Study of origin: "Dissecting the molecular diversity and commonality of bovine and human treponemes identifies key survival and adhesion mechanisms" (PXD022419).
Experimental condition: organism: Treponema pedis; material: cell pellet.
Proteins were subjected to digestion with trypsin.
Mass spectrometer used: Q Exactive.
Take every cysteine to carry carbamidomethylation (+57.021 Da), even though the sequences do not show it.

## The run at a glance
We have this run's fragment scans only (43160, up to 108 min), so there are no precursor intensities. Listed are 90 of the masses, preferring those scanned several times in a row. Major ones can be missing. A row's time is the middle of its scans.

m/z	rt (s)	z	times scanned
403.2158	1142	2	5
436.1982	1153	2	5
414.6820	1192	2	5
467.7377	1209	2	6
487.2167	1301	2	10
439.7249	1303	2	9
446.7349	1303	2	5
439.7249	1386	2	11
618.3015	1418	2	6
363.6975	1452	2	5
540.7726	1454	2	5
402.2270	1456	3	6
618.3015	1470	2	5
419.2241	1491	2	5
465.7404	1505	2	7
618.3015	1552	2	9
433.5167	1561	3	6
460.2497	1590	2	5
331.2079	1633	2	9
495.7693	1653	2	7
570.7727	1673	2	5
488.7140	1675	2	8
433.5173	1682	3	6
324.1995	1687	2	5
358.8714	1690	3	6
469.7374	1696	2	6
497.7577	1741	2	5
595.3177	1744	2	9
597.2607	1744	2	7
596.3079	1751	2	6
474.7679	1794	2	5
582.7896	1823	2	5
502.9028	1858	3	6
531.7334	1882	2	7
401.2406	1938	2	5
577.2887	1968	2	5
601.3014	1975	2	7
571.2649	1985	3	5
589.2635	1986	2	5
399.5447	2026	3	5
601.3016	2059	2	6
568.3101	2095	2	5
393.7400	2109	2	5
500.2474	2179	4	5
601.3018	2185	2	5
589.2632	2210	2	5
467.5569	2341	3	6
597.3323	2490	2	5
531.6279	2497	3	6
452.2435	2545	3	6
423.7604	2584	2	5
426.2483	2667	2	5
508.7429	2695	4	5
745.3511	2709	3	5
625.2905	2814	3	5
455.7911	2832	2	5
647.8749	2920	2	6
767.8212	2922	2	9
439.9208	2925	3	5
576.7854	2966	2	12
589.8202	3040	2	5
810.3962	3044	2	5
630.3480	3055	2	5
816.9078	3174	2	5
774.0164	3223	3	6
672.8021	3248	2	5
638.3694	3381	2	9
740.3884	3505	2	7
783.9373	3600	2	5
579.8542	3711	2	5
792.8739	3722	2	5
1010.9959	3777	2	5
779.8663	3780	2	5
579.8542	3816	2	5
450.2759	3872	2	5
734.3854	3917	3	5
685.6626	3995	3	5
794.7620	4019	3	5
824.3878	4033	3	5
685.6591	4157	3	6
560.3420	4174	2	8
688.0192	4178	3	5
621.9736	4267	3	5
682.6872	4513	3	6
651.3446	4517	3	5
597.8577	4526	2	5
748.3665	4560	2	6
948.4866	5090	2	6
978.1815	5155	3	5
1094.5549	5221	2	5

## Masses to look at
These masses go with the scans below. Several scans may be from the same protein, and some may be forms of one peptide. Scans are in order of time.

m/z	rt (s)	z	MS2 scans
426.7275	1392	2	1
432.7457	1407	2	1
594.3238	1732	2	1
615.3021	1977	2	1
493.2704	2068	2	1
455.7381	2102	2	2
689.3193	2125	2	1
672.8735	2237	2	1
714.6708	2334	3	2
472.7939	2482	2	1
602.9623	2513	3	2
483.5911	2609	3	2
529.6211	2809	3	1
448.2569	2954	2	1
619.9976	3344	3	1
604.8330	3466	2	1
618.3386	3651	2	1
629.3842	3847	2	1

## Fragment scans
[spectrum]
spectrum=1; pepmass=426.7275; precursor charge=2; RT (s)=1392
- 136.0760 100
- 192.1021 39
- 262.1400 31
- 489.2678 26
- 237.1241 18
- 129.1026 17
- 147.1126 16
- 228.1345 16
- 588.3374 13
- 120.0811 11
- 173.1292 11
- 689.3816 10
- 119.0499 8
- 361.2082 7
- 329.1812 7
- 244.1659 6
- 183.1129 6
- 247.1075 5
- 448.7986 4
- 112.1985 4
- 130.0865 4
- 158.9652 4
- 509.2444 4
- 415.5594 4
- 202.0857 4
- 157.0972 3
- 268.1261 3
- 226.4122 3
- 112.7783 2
What each peak is: {"129.1026": "y1-H2O", "130.0865": "y1-NH3", "136.0760": "immonium Y", "147.1126": "y1", "157.0972": "int. VG", "228.1345": "int. VGA", "237.1241": "a2", "247.1075": "b2-H2O", "262.1400": "y2", "329.1812": "int. TVGA", "361.2082": "y3", "489.2678": "y5", "588.3374": "y6", "689.3816": "y7"}
Proposed peptide: YTVGAVDK
Confidence: 0.99
Other contenders: none close
Protein: OmpA protein (TPE_0484, S5ZSC2, Treponema pedis)

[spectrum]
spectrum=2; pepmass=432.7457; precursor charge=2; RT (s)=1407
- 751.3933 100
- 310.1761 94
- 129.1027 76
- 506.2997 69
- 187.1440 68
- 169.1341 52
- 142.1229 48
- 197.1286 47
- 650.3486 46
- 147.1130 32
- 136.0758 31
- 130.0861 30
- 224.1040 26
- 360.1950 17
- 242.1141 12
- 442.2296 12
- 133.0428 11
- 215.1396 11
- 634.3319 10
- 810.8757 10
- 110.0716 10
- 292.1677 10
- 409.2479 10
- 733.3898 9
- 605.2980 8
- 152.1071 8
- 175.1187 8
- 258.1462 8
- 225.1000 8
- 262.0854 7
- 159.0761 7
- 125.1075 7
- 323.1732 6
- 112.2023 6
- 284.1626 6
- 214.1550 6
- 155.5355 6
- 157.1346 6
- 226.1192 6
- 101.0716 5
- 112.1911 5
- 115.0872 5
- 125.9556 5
What each peak is: {"129.1027": "y1-H2O", "130.0861": "y1-NH3", "136.0758": "immonium Y", "147.1130": "y1", "159.0761": "int. TG", "187.1440": "a2", "197.1286": "b2-H2O", "215.1396": "b2", "224.1040": "int. GSP-H2O", "242.1141": "int. GSP", "284.1626": "int. SPV", "292.1677": "y2-H2O", "310.1761": "y2", "360.1950": "int. PVY", "409.2479": "y3", "506.2997": "y4", "650.3486": "y6", "733.3898": "y7-H2O", "751.3933": "y7"}
Proposed peptide: ITGSPVYK
Confidence: 0.99
Other contenders: none close
Protein: OmpA protein (TPE_0484, S5ZSC2, Treponema pedis)

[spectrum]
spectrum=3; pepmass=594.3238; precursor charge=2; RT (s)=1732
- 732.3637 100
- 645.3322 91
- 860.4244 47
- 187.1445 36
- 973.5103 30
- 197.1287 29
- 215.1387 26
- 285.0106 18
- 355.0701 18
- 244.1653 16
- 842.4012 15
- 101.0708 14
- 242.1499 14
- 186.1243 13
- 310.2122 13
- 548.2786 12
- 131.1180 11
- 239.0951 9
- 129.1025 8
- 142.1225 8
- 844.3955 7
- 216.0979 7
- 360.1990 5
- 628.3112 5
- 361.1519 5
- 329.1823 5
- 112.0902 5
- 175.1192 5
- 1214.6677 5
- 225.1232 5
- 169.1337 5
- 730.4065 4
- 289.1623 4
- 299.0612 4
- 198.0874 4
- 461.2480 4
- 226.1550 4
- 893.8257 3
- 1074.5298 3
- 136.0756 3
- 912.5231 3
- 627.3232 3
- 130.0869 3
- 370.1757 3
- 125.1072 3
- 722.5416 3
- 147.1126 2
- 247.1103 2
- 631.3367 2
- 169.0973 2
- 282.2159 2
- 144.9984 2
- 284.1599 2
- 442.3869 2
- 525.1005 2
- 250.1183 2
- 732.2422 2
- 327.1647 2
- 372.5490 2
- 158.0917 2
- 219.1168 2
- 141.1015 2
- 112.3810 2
What each peak is: {"101.0708": "immonium Q", "158.0917": "y1-NH3", "175.1192": "y1", "187.1445": "a2", "197.1287": "b2-H2O", "198.0874": "int. QS-H2O", "215.1387": "b2", "216.0979": "int. QS", "242.1499": "int. LQ", "289.1623": "y3", "310.2122": "b3-H2O", "329.1823": "int. LQS", "360.1990": "y4", "461.2480": "y5", "548.2786": "y6", "627.3232": "y7-H2O", "628.3112": "y7-NH3", "645.3322": "y7", "732.3637": "y8", "860.4244": "y9", "973.5103": "y10"}
Proposed peptide: LTLQSPSTAGGR
Confidence: 0.99
Other contenders: none close
Protein: OmpA protein (TPE_0484, S5ZSC2, Treponema pedis)

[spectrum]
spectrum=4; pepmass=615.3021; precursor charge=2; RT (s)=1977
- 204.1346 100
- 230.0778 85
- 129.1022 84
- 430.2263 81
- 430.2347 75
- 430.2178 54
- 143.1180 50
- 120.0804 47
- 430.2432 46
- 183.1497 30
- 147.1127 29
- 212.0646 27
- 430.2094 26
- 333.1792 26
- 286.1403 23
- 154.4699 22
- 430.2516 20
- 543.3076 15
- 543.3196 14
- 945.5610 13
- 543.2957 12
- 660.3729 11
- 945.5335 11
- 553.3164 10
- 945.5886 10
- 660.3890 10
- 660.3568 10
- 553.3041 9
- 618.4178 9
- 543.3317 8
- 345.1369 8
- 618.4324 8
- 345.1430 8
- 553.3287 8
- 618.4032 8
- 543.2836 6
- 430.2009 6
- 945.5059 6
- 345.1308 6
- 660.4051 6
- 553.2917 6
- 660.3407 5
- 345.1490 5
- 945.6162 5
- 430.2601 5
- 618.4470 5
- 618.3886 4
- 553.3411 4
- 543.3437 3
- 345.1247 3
What each peak is: {"129.1022": "y1-H2O", "147.1127": "y1", "204.1346": "y2", "212.0646": "b2-H2O", "230.0778": "b2", "333.1792": "y3", "345.1430": "int. SEQ", "430.2263": "y4", "543.3196": "y5"}
Proposed peptide: DNSEQILPEGK
Confidence: 0.65
Other contenders: none close
Protein: OmpA protein (TPE_0484, S5ZSC2, Treponema pedis), if the peptide is right

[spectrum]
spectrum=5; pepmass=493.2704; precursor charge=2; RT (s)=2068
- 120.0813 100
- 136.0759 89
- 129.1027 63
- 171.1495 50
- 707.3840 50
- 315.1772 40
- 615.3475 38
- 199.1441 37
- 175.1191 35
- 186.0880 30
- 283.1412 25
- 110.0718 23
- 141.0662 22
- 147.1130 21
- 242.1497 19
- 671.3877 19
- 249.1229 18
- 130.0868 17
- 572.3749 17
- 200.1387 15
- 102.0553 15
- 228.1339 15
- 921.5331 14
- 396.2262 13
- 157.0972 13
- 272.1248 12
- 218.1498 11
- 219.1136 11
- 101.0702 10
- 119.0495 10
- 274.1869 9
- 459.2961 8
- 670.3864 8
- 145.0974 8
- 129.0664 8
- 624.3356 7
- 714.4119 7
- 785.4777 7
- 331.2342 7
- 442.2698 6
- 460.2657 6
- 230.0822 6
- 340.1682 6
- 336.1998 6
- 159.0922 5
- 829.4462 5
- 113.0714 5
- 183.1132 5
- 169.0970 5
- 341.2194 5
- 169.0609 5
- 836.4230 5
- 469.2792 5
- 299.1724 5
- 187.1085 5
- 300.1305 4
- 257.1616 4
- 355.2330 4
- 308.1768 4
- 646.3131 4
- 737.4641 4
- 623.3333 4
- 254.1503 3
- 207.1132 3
What each peak is: {"102.0553": "immonium E", "129.1027": "a2", "157.0972": "b2", "175.1191": "y1", "272.1248": "b3", "299.1724": "y5-H2O++", "308.1768": "y5++", "615.3475": "y5", "714.4119": "y6", "829.4462": "y7"}
Proposed peptide: GVDVPETLR
Confidence: 0.95
Other contenders: none close
Protein: OmpA protein (TPE_0484, S5ZSC2, Treponema pedis)
Probably mixed in: NANIIQIAK, 2+, precursor 492.80. Ions: y1 147.1130, b2 186.0880, y2 218.1498, b3 300.1305, y3 331.2342, y4 459.2961, y5 572.3749

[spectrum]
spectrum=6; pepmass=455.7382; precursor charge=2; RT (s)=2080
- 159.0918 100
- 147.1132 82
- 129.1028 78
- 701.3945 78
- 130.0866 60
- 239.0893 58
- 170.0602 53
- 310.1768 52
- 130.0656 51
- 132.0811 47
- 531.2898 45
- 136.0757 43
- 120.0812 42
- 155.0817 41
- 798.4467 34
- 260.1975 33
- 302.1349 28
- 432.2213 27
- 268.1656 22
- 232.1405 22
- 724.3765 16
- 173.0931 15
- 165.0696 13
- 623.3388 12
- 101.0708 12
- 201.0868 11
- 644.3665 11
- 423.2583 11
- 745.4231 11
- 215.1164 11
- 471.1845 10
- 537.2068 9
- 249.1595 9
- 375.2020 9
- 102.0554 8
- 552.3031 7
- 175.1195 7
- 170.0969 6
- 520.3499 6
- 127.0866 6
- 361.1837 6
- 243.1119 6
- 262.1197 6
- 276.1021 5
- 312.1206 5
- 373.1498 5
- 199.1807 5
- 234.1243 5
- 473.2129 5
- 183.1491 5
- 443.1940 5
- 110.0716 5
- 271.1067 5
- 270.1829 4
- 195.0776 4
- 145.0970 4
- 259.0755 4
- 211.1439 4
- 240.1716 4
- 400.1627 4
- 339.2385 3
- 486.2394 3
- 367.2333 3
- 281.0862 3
What each peak is: {"102.0554": "immonium E", "129.1028": "y1-H2O", "130.0866": "y1-NH3", "136.0757": "immonium Y", "147.1132": "y1", "159.0918": "immonium W", "302.1349": "int. TAE", "310.1768": "y2", "423.2583": "y3", "552.3031": "y4", "623.3388": "y5", "724.3765": "y6"}
Proposed peptide: WTAEIYK
Confidence: 0.95
Other contenders: none close
Protein: OmpA protein (TPE_0484, S5ZSC2, Treponema pedis)
Probably mixed in: LPGIVAEGR, 2+, precursor 456.27. Ions: y1 175.1195, b2 211.1439, y2 232.1405, b3 268.1656, y3 361.1837, y4 432.2213, y5 531.2898, y7 701.3945, y8 798.4467

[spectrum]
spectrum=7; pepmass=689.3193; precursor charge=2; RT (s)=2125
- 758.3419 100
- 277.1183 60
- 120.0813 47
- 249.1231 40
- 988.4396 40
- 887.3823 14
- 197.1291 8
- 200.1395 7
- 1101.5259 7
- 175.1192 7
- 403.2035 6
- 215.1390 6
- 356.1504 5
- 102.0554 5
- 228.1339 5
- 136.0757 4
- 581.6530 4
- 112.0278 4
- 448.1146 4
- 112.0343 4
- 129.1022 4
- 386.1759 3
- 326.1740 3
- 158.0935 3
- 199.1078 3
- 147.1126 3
What each peak is: {"102.0554": "immonium E", "120.0813": "immonium F", "158.0935": "y1-NH3", "175.1192": "y1", "197.1291": "int. IT-H2O", "215.1390": "int. IT", "249.1231": "a2", "277.1183": "b2", "386.1759": "y4-NH3", "403.2035": "y4", "758.3419": "y7", "887.3823": "y8", "988.4396": "y9", "1101.5259": "y10"}
Proposed peptide: FEITEPEENGGR
Confidence: 0.99
Other contenders: none close
Protein: OmpA protein (TPE_0484, S5ZSC2, Treponema pedis)

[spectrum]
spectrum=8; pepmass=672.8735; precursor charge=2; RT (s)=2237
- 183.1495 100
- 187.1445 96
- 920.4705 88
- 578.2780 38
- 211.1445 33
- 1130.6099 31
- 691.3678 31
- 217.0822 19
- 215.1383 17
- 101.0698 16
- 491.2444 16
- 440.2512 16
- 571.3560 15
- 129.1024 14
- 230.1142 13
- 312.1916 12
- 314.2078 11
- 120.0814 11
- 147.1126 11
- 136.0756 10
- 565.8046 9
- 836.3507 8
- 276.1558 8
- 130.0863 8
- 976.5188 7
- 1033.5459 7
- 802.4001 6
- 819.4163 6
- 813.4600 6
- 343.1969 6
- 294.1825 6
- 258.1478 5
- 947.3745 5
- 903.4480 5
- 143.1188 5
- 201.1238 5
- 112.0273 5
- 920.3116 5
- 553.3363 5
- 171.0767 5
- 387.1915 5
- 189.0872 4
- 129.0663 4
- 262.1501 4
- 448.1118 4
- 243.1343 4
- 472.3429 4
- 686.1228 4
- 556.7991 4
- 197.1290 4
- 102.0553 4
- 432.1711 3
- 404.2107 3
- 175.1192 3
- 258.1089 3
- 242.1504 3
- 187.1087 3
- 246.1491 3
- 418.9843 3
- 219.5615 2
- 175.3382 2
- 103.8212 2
What each peak is: {"101.0698": "immonium Q", "102.0553": "immonium E", "129.1024": "y1-H2O", "130.0863": "y1-NH3", "147.1126": "y1", "183.1495": "int. LP-CO", "187.1445": "a2", "197.1290": "b2-H2O", "201.1238": "int. IS", "211.1445": "int. LP", "215.1383": "b2", "230.1142": "int. TQ", "242.1504": "int. QI", "258.1089": "int. QE", "258.1478": "y2-H2O", "276.1558": "y2", "294.1825": "b3-H2O", "312.1916": "b3", "343.1969": "int. ITQ", "387.1915": "y3-NH3", "404.2107": "y3", "432.1711": "int. SSQE", "440.2512": "int. PITQ", "491.2444": "y4", "553.3363": "int. PITQI", "556.7991": "y10-H2O++", "565.8046": "y10++", "578.2780": "y5", "691.3678": "y6", "802.4001": "y7-NH3", "819.4163": "y7", "903.4480": "y8-NH3", "920.4705": "y8", "1033.5459": "y9", "1130.6099": "y10"}
Proposed peptide: TLPITQISSQEK
Confidence: 0.99
Other contenders: none close
Protein: OmpA protein (TPE_0484, S5ZSC2, Treponema pedis)

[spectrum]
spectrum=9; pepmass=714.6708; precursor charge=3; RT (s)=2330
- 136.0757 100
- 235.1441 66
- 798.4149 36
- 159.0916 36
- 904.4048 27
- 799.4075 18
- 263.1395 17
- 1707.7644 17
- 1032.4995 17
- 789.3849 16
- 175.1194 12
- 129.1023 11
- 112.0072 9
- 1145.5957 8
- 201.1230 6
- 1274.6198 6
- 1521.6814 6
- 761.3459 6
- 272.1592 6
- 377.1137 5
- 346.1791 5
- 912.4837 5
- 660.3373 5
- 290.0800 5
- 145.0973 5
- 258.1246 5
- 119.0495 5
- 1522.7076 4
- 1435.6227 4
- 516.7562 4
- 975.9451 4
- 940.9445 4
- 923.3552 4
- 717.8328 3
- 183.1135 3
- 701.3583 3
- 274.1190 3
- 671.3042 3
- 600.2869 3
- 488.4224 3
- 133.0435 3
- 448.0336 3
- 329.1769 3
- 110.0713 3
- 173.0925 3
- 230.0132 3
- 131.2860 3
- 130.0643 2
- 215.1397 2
What each peak is: {"133.0435": "immonium C(cam)", "136.0757": "immonium Y", "145.0973": "int. TA-CO", "159.0916": "immonium W", "173.0925": "int. TA", "175.1194": "y1", "183.1135": "int. VT-H2O", "201.1230": "int. VT", "235.1441": "a2", "263.1395": "b2", "272.1592": "int. VTA", "274.1190": "int. WS", "290.0800": "int. CE", "346.1791": "b3-H2O", "516.7562": "y9++", "660.3373": "y6", "717.8328": "y12++", "761.3459": "y13++", "789.3849": "y7", "904.4048": "y8", "1032.4995": "y9", "1145.5957": "y10", "1274.6198": "y11", "1521.6814": "y13", "1707.7644": "y14"}
Proposed peptide: YVTAWSCEIKDENGNTVR
Confidence: 0.99
Other contenders: none close
Protein: OmpA protein (TPE_0484, S5ZSC2, Treponema pedis)

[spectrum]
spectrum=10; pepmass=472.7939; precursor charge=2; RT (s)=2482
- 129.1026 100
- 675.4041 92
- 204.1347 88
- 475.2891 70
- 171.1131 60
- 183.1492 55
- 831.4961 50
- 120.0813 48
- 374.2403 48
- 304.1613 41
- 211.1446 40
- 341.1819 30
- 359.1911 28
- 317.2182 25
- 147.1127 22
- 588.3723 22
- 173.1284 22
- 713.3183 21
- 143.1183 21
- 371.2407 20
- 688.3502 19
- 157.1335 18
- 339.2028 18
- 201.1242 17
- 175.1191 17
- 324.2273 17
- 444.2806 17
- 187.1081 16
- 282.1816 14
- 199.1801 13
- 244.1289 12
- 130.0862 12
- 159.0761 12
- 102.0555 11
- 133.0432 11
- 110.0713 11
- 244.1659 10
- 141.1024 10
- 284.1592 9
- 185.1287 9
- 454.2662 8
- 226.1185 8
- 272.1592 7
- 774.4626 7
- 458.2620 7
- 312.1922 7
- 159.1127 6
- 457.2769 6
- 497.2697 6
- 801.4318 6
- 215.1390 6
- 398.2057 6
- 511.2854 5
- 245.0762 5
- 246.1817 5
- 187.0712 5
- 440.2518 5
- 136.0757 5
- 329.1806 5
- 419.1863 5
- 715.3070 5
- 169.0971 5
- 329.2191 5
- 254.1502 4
What each peak is: {"129.1026": "y1-H2O", "130.0862": "y1-NH3", "143.1183": "a2", "147.1127": "y1", "159.0761": "int. TG", "171.1131": "b2", "173.1284": "int. SI-CO", "187.1081": "y2-NH3", "201.1242": "int. SI", "204.1347": "y2", "215.1390": "int. IT", "226.1185": "int. GVS-H2O", "244.1289": "int. GVS", "254.1502": "int. ITG-H2O", "272.1592": "int. ITG", "317.2182": "y3", "329.1806": "int. TGIG", "339.2028": "b4-H2O", "359.1911": "int. SITG", "374.2403": "y4", "457.2769": "y5-H2O", "458.2620": "y5-NH3", "475.2891": "y5", "588.3723": "y6", "675.4041": "y7", "831.4961": "y9"}
Proposed peptide: LGVSITGIGK
Confidence: 0.99
Other contenders: none close
Protein: OmpA protein (TPE_0484, S5ZSC2, Treponema pedis)

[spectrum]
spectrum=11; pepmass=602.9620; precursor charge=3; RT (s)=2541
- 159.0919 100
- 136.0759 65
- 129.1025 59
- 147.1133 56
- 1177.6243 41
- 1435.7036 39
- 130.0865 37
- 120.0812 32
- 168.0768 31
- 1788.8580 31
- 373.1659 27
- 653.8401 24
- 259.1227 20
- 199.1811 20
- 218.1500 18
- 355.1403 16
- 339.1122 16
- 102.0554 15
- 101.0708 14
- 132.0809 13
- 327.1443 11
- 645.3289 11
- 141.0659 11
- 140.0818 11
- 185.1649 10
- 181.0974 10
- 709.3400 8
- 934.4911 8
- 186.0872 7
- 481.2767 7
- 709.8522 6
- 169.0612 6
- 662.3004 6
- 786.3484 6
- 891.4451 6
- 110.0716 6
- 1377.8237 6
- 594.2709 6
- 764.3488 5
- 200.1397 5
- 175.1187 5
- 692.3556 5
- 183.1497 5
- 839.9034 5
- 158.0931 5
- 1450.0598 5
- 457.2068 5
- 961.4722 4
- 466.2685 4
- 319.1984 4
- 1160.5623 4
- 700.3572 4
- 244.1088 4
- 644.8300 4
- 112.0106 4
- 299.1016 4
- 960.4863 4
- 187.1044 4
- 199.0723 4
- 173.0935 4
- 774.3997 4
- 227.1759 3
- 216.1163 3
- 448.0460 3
What each peak is: {"101.0708": "a1", "102.0554": "immonium E", "120.0812": "immonium F", "129.1025": "y1-H2O", "130.0865": "y1-NH3", "147.1133": "y1", "158.0931": "a2", "159.0919": "immonium W", "168.0768": "b2-H2O", "169.0612": "b2-NH3", "173.0935": "int. TA", "186.0872": "b2", "200.1397": "y2-H2O", "218.1500": "y2", "244.1088": "int. GW", "319.1984": "y3", "355.1403": "b3-NH3", "466.2685": "y4", "481.2767": "y8++", "644.8300": "y11-H2O++", "645.3289": "y11-NH3++", "653.8401": "y11++", "662.3004": "b11-H2O++", "692.3556": "y6", "709.8522": "y12-NH3++", "786.3484": "b13-H2O++", "839.9034": "y14++", "1177.6243": "y10", "1435.7036": "y12"}
Proposed peptide: QGWEESELRPEFTAK
Confidence: 0.99
Other contenders: none close
Protein: OmpA protein (TPE_0484, S5ZSC2, Treponema pedis)

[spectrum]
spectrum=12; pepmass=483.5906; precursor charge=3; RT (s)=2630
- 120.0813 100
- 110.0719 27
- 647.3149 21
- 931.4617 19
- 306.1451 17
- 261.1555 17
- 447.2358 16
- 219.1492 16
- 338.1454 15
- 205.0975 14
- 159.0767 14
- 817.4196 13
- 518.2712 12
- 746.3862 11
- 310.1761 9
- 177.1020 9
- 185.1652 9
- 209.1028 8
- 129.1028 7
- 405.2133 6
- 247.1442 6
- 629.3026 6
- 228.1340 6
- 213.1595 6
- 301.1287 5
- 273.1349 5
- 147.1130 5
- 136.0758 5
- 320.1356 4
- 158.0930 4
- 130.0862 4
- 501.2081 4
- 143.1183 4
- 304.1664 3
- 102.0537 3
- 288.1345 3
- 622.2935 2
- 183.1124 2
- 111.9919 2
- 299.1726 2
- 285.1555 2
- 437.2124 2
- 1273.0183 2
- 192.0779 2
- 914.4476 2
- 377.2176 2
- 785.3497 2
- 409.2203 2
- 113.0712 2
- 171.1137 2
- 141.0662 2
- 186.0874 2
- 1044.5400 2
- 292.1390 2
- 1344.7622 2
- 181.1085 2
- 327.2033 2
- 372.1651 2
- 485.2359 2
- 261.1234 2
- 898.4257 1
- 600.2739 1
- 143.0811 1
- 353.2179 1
What each peak is: {"102.0537": "immonium E", "110.0719": "immonium H", "120.0813": "immonium F", "129.1028": "y1-H2O", "130.0862": "y1-NH3", "136.0758": "immonium Y", "141.0662": "b2-H2O", "143.1183": "int. AV-CO", "147.1130": "y1", "158.0930": "int. NA-CO", "159.0767": "b2", "171.1137": "int. AV", "177.1020": "int. GF-CO", "181.1085": "int. AH-CO", "185.1652": "int. VI-CO", "186.0874": "int. NA", "205.0975": "int. GF", "209.1028": "int. AH", "213.1595": "int. VI", "219.1492": "int. FV-CO", "228.1340": "int. IN", "247.1442": "int. FV", "273.1349": "int. HY-CO", "285.1555": "int. NAV", "288.1345": "b3-H2O", "299.1726": "int. INA", "301.1287": "int. HY", "304.1664": "int. GFV", "306.1451": "b3", "310.1761": "y2", "320.1356": "int. EAH-H2O", "327.2033": "int. VIN", "338.1454": "int. EAH", "372.1651": "int. AHY", "377.2176": "a4", "405.2133": "b4", "437.2124": "int. VEAH", "447.2358": "y3", "501.2081": "int. EAHY", "518.2712": "y4", "629.3026": "y5-H2O", "647.3149": "y5", "746.3862": "y6", "817.4196": "y7", "931.4617": "y8", "1044.5400": "y9"}
Proposed peptide: TGFVINAVEAHYK
Confidence: 0.99
Other contenders: none close
Protein: OmpA protein (TPE_0484, S5ZSC2, Treponema pedis)

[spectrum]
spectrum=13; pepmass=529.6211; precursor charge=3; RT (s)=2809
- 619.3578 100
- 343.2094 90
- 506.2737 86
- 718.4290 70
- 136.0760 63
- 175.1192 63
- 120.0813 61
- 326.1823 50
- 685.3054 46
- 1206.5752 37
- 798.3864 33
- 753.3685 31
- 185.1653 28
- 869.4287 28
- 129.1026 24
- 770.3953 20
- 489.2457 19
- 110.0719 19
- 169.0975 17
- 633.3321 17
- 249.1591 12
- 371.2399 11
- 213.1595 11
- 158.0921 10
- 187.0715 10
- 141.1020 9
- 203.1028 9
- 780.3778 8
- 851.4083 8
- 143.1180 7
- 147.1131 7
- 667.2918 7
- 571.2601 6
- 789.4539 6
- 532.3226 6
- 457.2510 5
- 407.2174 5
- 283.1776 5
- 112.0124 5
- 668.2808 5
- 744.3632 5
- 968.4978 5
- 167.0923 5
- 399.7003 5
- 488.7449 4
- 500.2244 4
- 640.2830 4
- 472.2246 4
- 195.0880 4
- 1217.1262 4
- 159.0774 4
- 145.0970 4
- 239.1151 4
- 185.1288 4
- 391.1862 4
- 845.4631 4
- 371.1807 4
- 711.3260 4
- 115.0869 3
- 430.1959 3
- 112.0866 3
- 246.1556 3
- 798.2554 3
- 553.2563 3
What each peak is: {"110.0719": "immonium H", "112.0866": "immonium R-NH3", "120.0813": "immonium F", "136.0760": "immonium Y", "141.1020": "int. PA-CO", "158.0921": "y1-NH3", "167.0923": "int. GH-CO", "169.0975": "int. PA", "175.1192": "y1", "185.1288": "int. LA", "185.1653": "int. VL-CO", "195.0880": "int. GH", "213.1595": "int. VL", "239.1151": "int. HT", "246.1556": "y2", "326.1823": "y3-NH3", "343.2094": "y3", "391.1862": "b8-NH3++", "399.7003": "b8++", "489.2457": "y4-NH3", "500.2244": "b5", "506.2737": "y4", "553.2563": "b6-H2O", "571.2601": "b6", "619.3578": "y5", "667.2918": "b7-H2O", "668.2808": "b7-NH3", "685.3054": "b7", "718.4290": "y6", "770.3953": "a8", "780.3778": "b8-H2O", "789.4539": "y7", "798.3864": "b8", "851.4083": "b9-H2O", "869.4287": "b9", "968.4978": "b10"}
Proposed peptide: GFGHTANLAVLYPAR
Confidence: 0.99
Other contenders: none close
Protein: OmpA protein (TPE_0484, S5ZSC2, Treponema pedis)

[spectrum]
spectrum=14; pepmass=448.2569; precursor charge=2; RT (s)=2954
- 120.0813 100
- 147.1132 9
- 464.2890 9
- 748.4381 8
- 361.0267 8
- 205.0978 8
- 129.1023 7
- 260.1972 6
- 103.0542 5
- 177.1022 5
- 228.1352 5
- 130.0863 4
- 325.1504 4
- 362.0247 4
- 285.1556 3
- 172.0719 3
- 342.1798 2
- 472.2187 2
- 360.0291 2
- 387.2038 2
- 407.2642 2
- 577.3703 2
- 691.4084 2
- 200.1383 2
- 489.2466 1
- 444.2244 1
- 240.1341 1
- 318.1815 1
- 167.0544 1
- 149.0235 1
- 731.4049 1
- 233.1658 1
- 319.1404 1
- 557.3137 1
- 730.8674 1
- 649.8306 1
What each peak is: {"120.0813": "immonium F", "129.1023": "y1-H2O", "130.0863": "y1-NH3", "147.1132": "y1", "172.0719": "int. GN", "177.1022": "a2", "200.1383": "int. NL-CO", "205.0978": "b2", "228.1352": "int. NL", "260.1972": "y2", "285.1556": "int. GNL", "318.1815": "int. LGF", "319.1404": "b3", "342.1798": "int. GNLG", "407.2642": "y3", "464.2890": "y4", "472.2187": "b5-NH3", "489.2466": "b5", "577.3703": "y5", "691.4084": "y6", "731.4049": "y7-NH3", "748.4381": "y7"}
Proposed peptide: FGNLGFLK
Confidence: 0.99
Other contenders: none close
Protein: OmpA protein (TPE_0484, S5ZSC2, Treponema pedis)

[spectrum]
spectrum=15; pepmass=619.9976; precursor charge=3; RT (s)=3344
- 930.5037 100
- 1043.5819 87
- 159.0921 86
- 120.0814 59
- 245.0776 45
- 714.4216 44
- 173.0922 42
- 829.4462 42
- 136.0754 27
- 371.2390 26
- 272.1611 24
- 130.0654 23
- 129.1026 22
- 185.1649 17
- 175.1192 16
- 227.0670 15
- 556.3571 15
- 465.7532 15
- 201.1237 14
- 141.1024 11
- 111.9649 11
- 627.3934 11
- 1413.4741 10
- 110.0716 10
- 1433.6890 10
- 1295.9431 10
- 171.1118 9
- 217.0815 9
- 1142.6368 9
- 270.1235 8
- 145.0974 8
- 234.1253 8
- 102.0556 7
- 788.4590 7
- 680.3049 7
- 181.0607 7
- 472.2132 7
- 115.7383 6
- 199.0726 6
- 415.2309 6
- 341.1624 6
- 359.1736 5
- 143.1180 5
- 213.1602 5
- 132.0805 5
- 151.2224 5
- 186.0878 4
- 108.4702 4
What each peak is: {"102.0556": "a1", "143.1180": "int. AV-CO", "145.0974": "int. TA-CO", "159.0921": "immonium W", "171.1118": "int. AV", "173.0922": "int. TA", "175.1192": "y1", "185.1649": "int. VI-CO", "213.1602": "int. VI", "217.0815": "a2", "227.0670": "b2-H2O", "245.0776": "b2", "272.1611": "int. TAV", "341.1624": "int. WTA-H2O", "359.1736": "int. WTA", "371.2390": "y3", "415.2309": "y8++", "465.7532": "y9++", "556.3571": "y5", "627.3934": "y6", "714.4216": "y7", "829.4462": "y8", "930.5037": "y9", "1043.5819": "y10", "1142.6368": "y11"}
Proposed peptide: EDLWTAVITDSAGKPVR
Confidence: 0.99
Other contenders: none close
Protein: OmpA protein (TPE_0484, S5ZSC2, Treponema pedis)

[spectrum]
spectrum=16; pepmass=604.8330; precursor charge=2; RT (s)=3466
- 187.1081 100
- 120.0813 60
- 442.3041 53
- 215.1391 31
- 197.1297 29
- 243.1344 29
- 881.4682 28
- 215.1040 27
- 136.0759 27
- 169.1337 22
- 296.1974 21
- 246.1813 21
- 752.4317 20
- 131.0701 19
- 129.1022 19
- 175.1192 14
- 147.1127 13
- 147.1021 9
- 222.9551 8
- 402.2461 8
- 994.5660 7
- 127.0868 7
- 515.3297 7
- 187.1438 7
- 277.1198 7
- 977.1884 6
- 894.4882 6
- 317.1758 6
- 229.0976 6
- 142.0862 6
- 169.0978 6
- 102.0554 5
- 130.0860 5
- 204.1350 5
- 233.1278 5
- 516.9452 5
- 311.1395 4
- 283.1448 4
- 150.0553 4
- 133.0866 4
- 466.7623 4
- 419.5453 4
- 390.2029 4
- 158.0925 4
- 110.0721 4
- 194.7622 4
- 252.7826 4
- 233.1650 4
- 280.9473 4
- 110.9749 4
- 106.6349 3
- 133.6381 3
What each peak is: {"102.0554": "immonium E", "120.0813": "immonium F", "129.1022": "y1-H2O", "130.0860": "y1-NH3", "136.0759": "immonium Y", "147.1127": "y1", "169.1337": "int. PV-CO", "187.1081": "a2", "197.1297": "int. PV", "215.1040": "b2", "215.1391": "int. IE-CO", "243.1344": "int. IE", "246.1813": "y2", "277.1198": "int. EF", "283.1448": "int. FY-CO", "296.1974": "int. PVV", "311.1395": "int. FY", "390.2029": "int. IEF", "442.3041": "y4", "752.4317": "y6", "881.4682": "y7", "994.5660": "y8"}
Proposed peptide: DVIEFYPVVK
Confidence: 0.99
Other contenders: none close
Protein: OmpA protein (TPE_0484, S5ZSC2, Treponema pedis)

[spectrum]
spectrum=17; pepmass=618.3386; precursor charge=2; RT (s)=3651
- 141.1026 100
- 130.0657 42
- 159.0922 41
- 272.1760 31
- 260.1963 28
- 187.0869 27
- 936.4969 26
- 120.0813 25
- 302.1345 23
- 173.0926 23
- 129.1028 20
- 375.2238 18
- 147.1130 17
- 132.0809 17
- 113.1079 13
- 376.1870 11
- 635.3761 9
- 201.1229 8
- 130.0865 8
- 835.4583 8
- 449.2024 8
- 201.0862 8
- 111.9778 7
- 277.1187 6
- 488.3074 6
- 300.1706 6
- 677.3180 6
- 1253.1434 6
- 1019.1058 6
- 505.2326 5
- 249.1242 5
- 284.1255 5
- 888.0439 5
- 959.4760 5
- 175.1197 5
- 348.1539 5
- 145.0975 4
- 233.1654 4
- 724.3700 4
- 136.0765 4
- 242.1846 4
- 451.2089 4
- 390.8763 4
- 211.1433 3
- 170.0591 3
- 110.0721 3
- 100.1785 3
What each peak is: {"120.0813": "immonium F", "129.1028": "y1-H2O", "130.0865": "y1-NH3", "147.1130": "y1", "159.0922": "immonium W", "242.1846": "y2-H2O", "260.1963": "y2", "272.1760": "a2", "284.1255": "int. TAE-H2O", "300.1706": "b2", "302.1345": "int. TAE", "348.1539": "int. AEF", "375.2238": "y3", "376.1870": "int. FID", "449.2024": "int. TAEF", "488.3074": "y4", "505.2326": "int. EFID", "635.3761": "y5", "835.4583": "y7", "936.4969": "y8"}
Proposed peptide: LWTAEFIDLK
Confidence: 0.99
Other contenders: none close
Protein: OmpA protein (TPE_0484, S5ZSC2, Treponema pedis)

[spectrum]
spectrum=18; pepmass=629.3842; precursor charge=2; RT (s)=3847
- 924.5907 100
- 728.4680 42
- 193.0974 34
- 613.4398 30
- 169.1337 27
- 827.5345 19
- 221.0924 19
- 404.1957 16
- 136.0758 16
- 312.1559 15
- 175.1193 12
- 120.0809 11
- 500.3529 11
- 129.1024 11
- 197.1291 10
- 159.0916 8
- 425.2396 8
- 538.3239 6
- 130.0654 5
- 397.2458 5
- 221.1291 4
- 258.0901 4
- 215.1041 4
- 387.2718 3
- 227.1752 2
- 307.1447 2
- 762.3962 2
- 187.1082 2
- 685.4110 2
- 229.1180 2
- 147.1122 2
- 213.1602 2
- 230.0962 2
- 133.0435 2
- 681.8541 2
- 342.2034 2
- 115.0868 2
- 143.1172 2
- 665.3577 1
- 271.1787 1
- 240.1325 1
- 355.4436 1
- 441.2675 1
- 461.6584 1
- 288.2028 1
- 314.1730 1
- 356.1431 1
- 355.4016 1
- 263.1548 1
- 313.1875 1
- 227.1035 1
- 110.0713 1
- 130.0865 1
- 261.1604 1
What each peak is: {"136.0758": "immonium Y", "169.1337": "int. PV-CO", "175.1193": "y1", "187.1082": "int. VD-CO", "193.0974": "a2", "197.1291": "int. PV", "213.1602": "int. LV", "215.1041": "int. VD", "221.0924": "b2", "227.1752": "int. IL", "229.1180": "int. DI", "271.1787": "y2-NH3", "288.2028": "y2", "312.1559": "int. PVD", "342.2034": "int. DIL", "387.2718": "y3", "425.2396": "int. IPVD", "500.3529": "y4", "538.3239": "int. PVDIL", "613.4398": "y5", "728.4680": "y6", "827.5345": "y7", "924.5907": "y8"}
Proposed peptide: GYIPVDILVIR
Confidence: 0.99
Other contenders: none close
Protein: OmpA protein (TPE_0484, S5ZSC2, Treponema pedis)

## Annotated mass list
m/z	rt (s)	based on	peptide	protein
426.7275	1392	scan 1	YTVGAVDK	OmpA protein (S5ZSC2)
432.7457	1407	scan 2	ITGSPVYK	OmpA protein (S5ZSC2)
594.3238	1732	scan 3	LTLQSPSTAGGR	OmpA protein (S5ZSC2)
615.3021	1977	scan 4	DNSEQILPEGK (uncertain)	OmpA protein (S5ZSC2), if the peptide is right
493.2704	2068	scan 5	GVDVPETLR	OmpA protein (S5ZSC2)
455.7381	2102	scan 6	WTAEIYK	OmpA protein (S5ZSC2)
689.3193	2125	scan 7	FEITEPEENGGR	OmpA protein (S5ZSC2)
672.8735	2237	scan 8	TLPITQISSQEK	OmpA protein (S5ZSC2)
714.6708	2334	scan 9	YVTAWSCEIKDENGNTVR	OmpA protein (S5ZSC2)
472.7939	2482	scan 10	LGVSITGIGK	OmpA protein (S5ZSC2)
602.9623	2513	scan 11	QGWEESELRPEFTAK	OmpA protein (S5ZSC2)
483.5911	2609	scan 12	TGFVINAVEAHYK	OmpA protein (S5ZSC2)
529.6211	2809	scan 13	GFGHTANLAVLYPAR	OmpA protein (S5ZSC2)
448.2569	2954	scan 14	FGNLGFLK	OmpA protein (S5ZSC2)
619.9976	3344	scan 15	EDLWTAVITDSAGKPVR	OmpA protein (S5ZSC2)
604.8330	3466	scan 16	DVIEFYPVVK	OmpA protein (S5ZSC2)
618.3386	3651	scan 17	LWTAEFIDLK	OmpA protein (S5ZSC2)
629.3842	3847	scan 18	GYIPVDILVIR	OmpA protein (S5ZSC2)

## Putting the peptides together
- Scans 1, 2, 3, 5, 6, 7, 8, 9, 10, 11, 12, 13, 14, 15, 16, 17 and 18: 17 peptides of OmpA protein (TPE_0484, S5ZSC2, Treponema pedis). These scans cover residues 34-45, 92-106, 170-177, 181-190, 261-273, 302-316, 377-394, 421-429, 508-524, 555-562, 721-727, 734-741, 817-826, 929-950, 1161-1172 and 1223-1233 of its 1361 residues. Scan 4 may belong here too.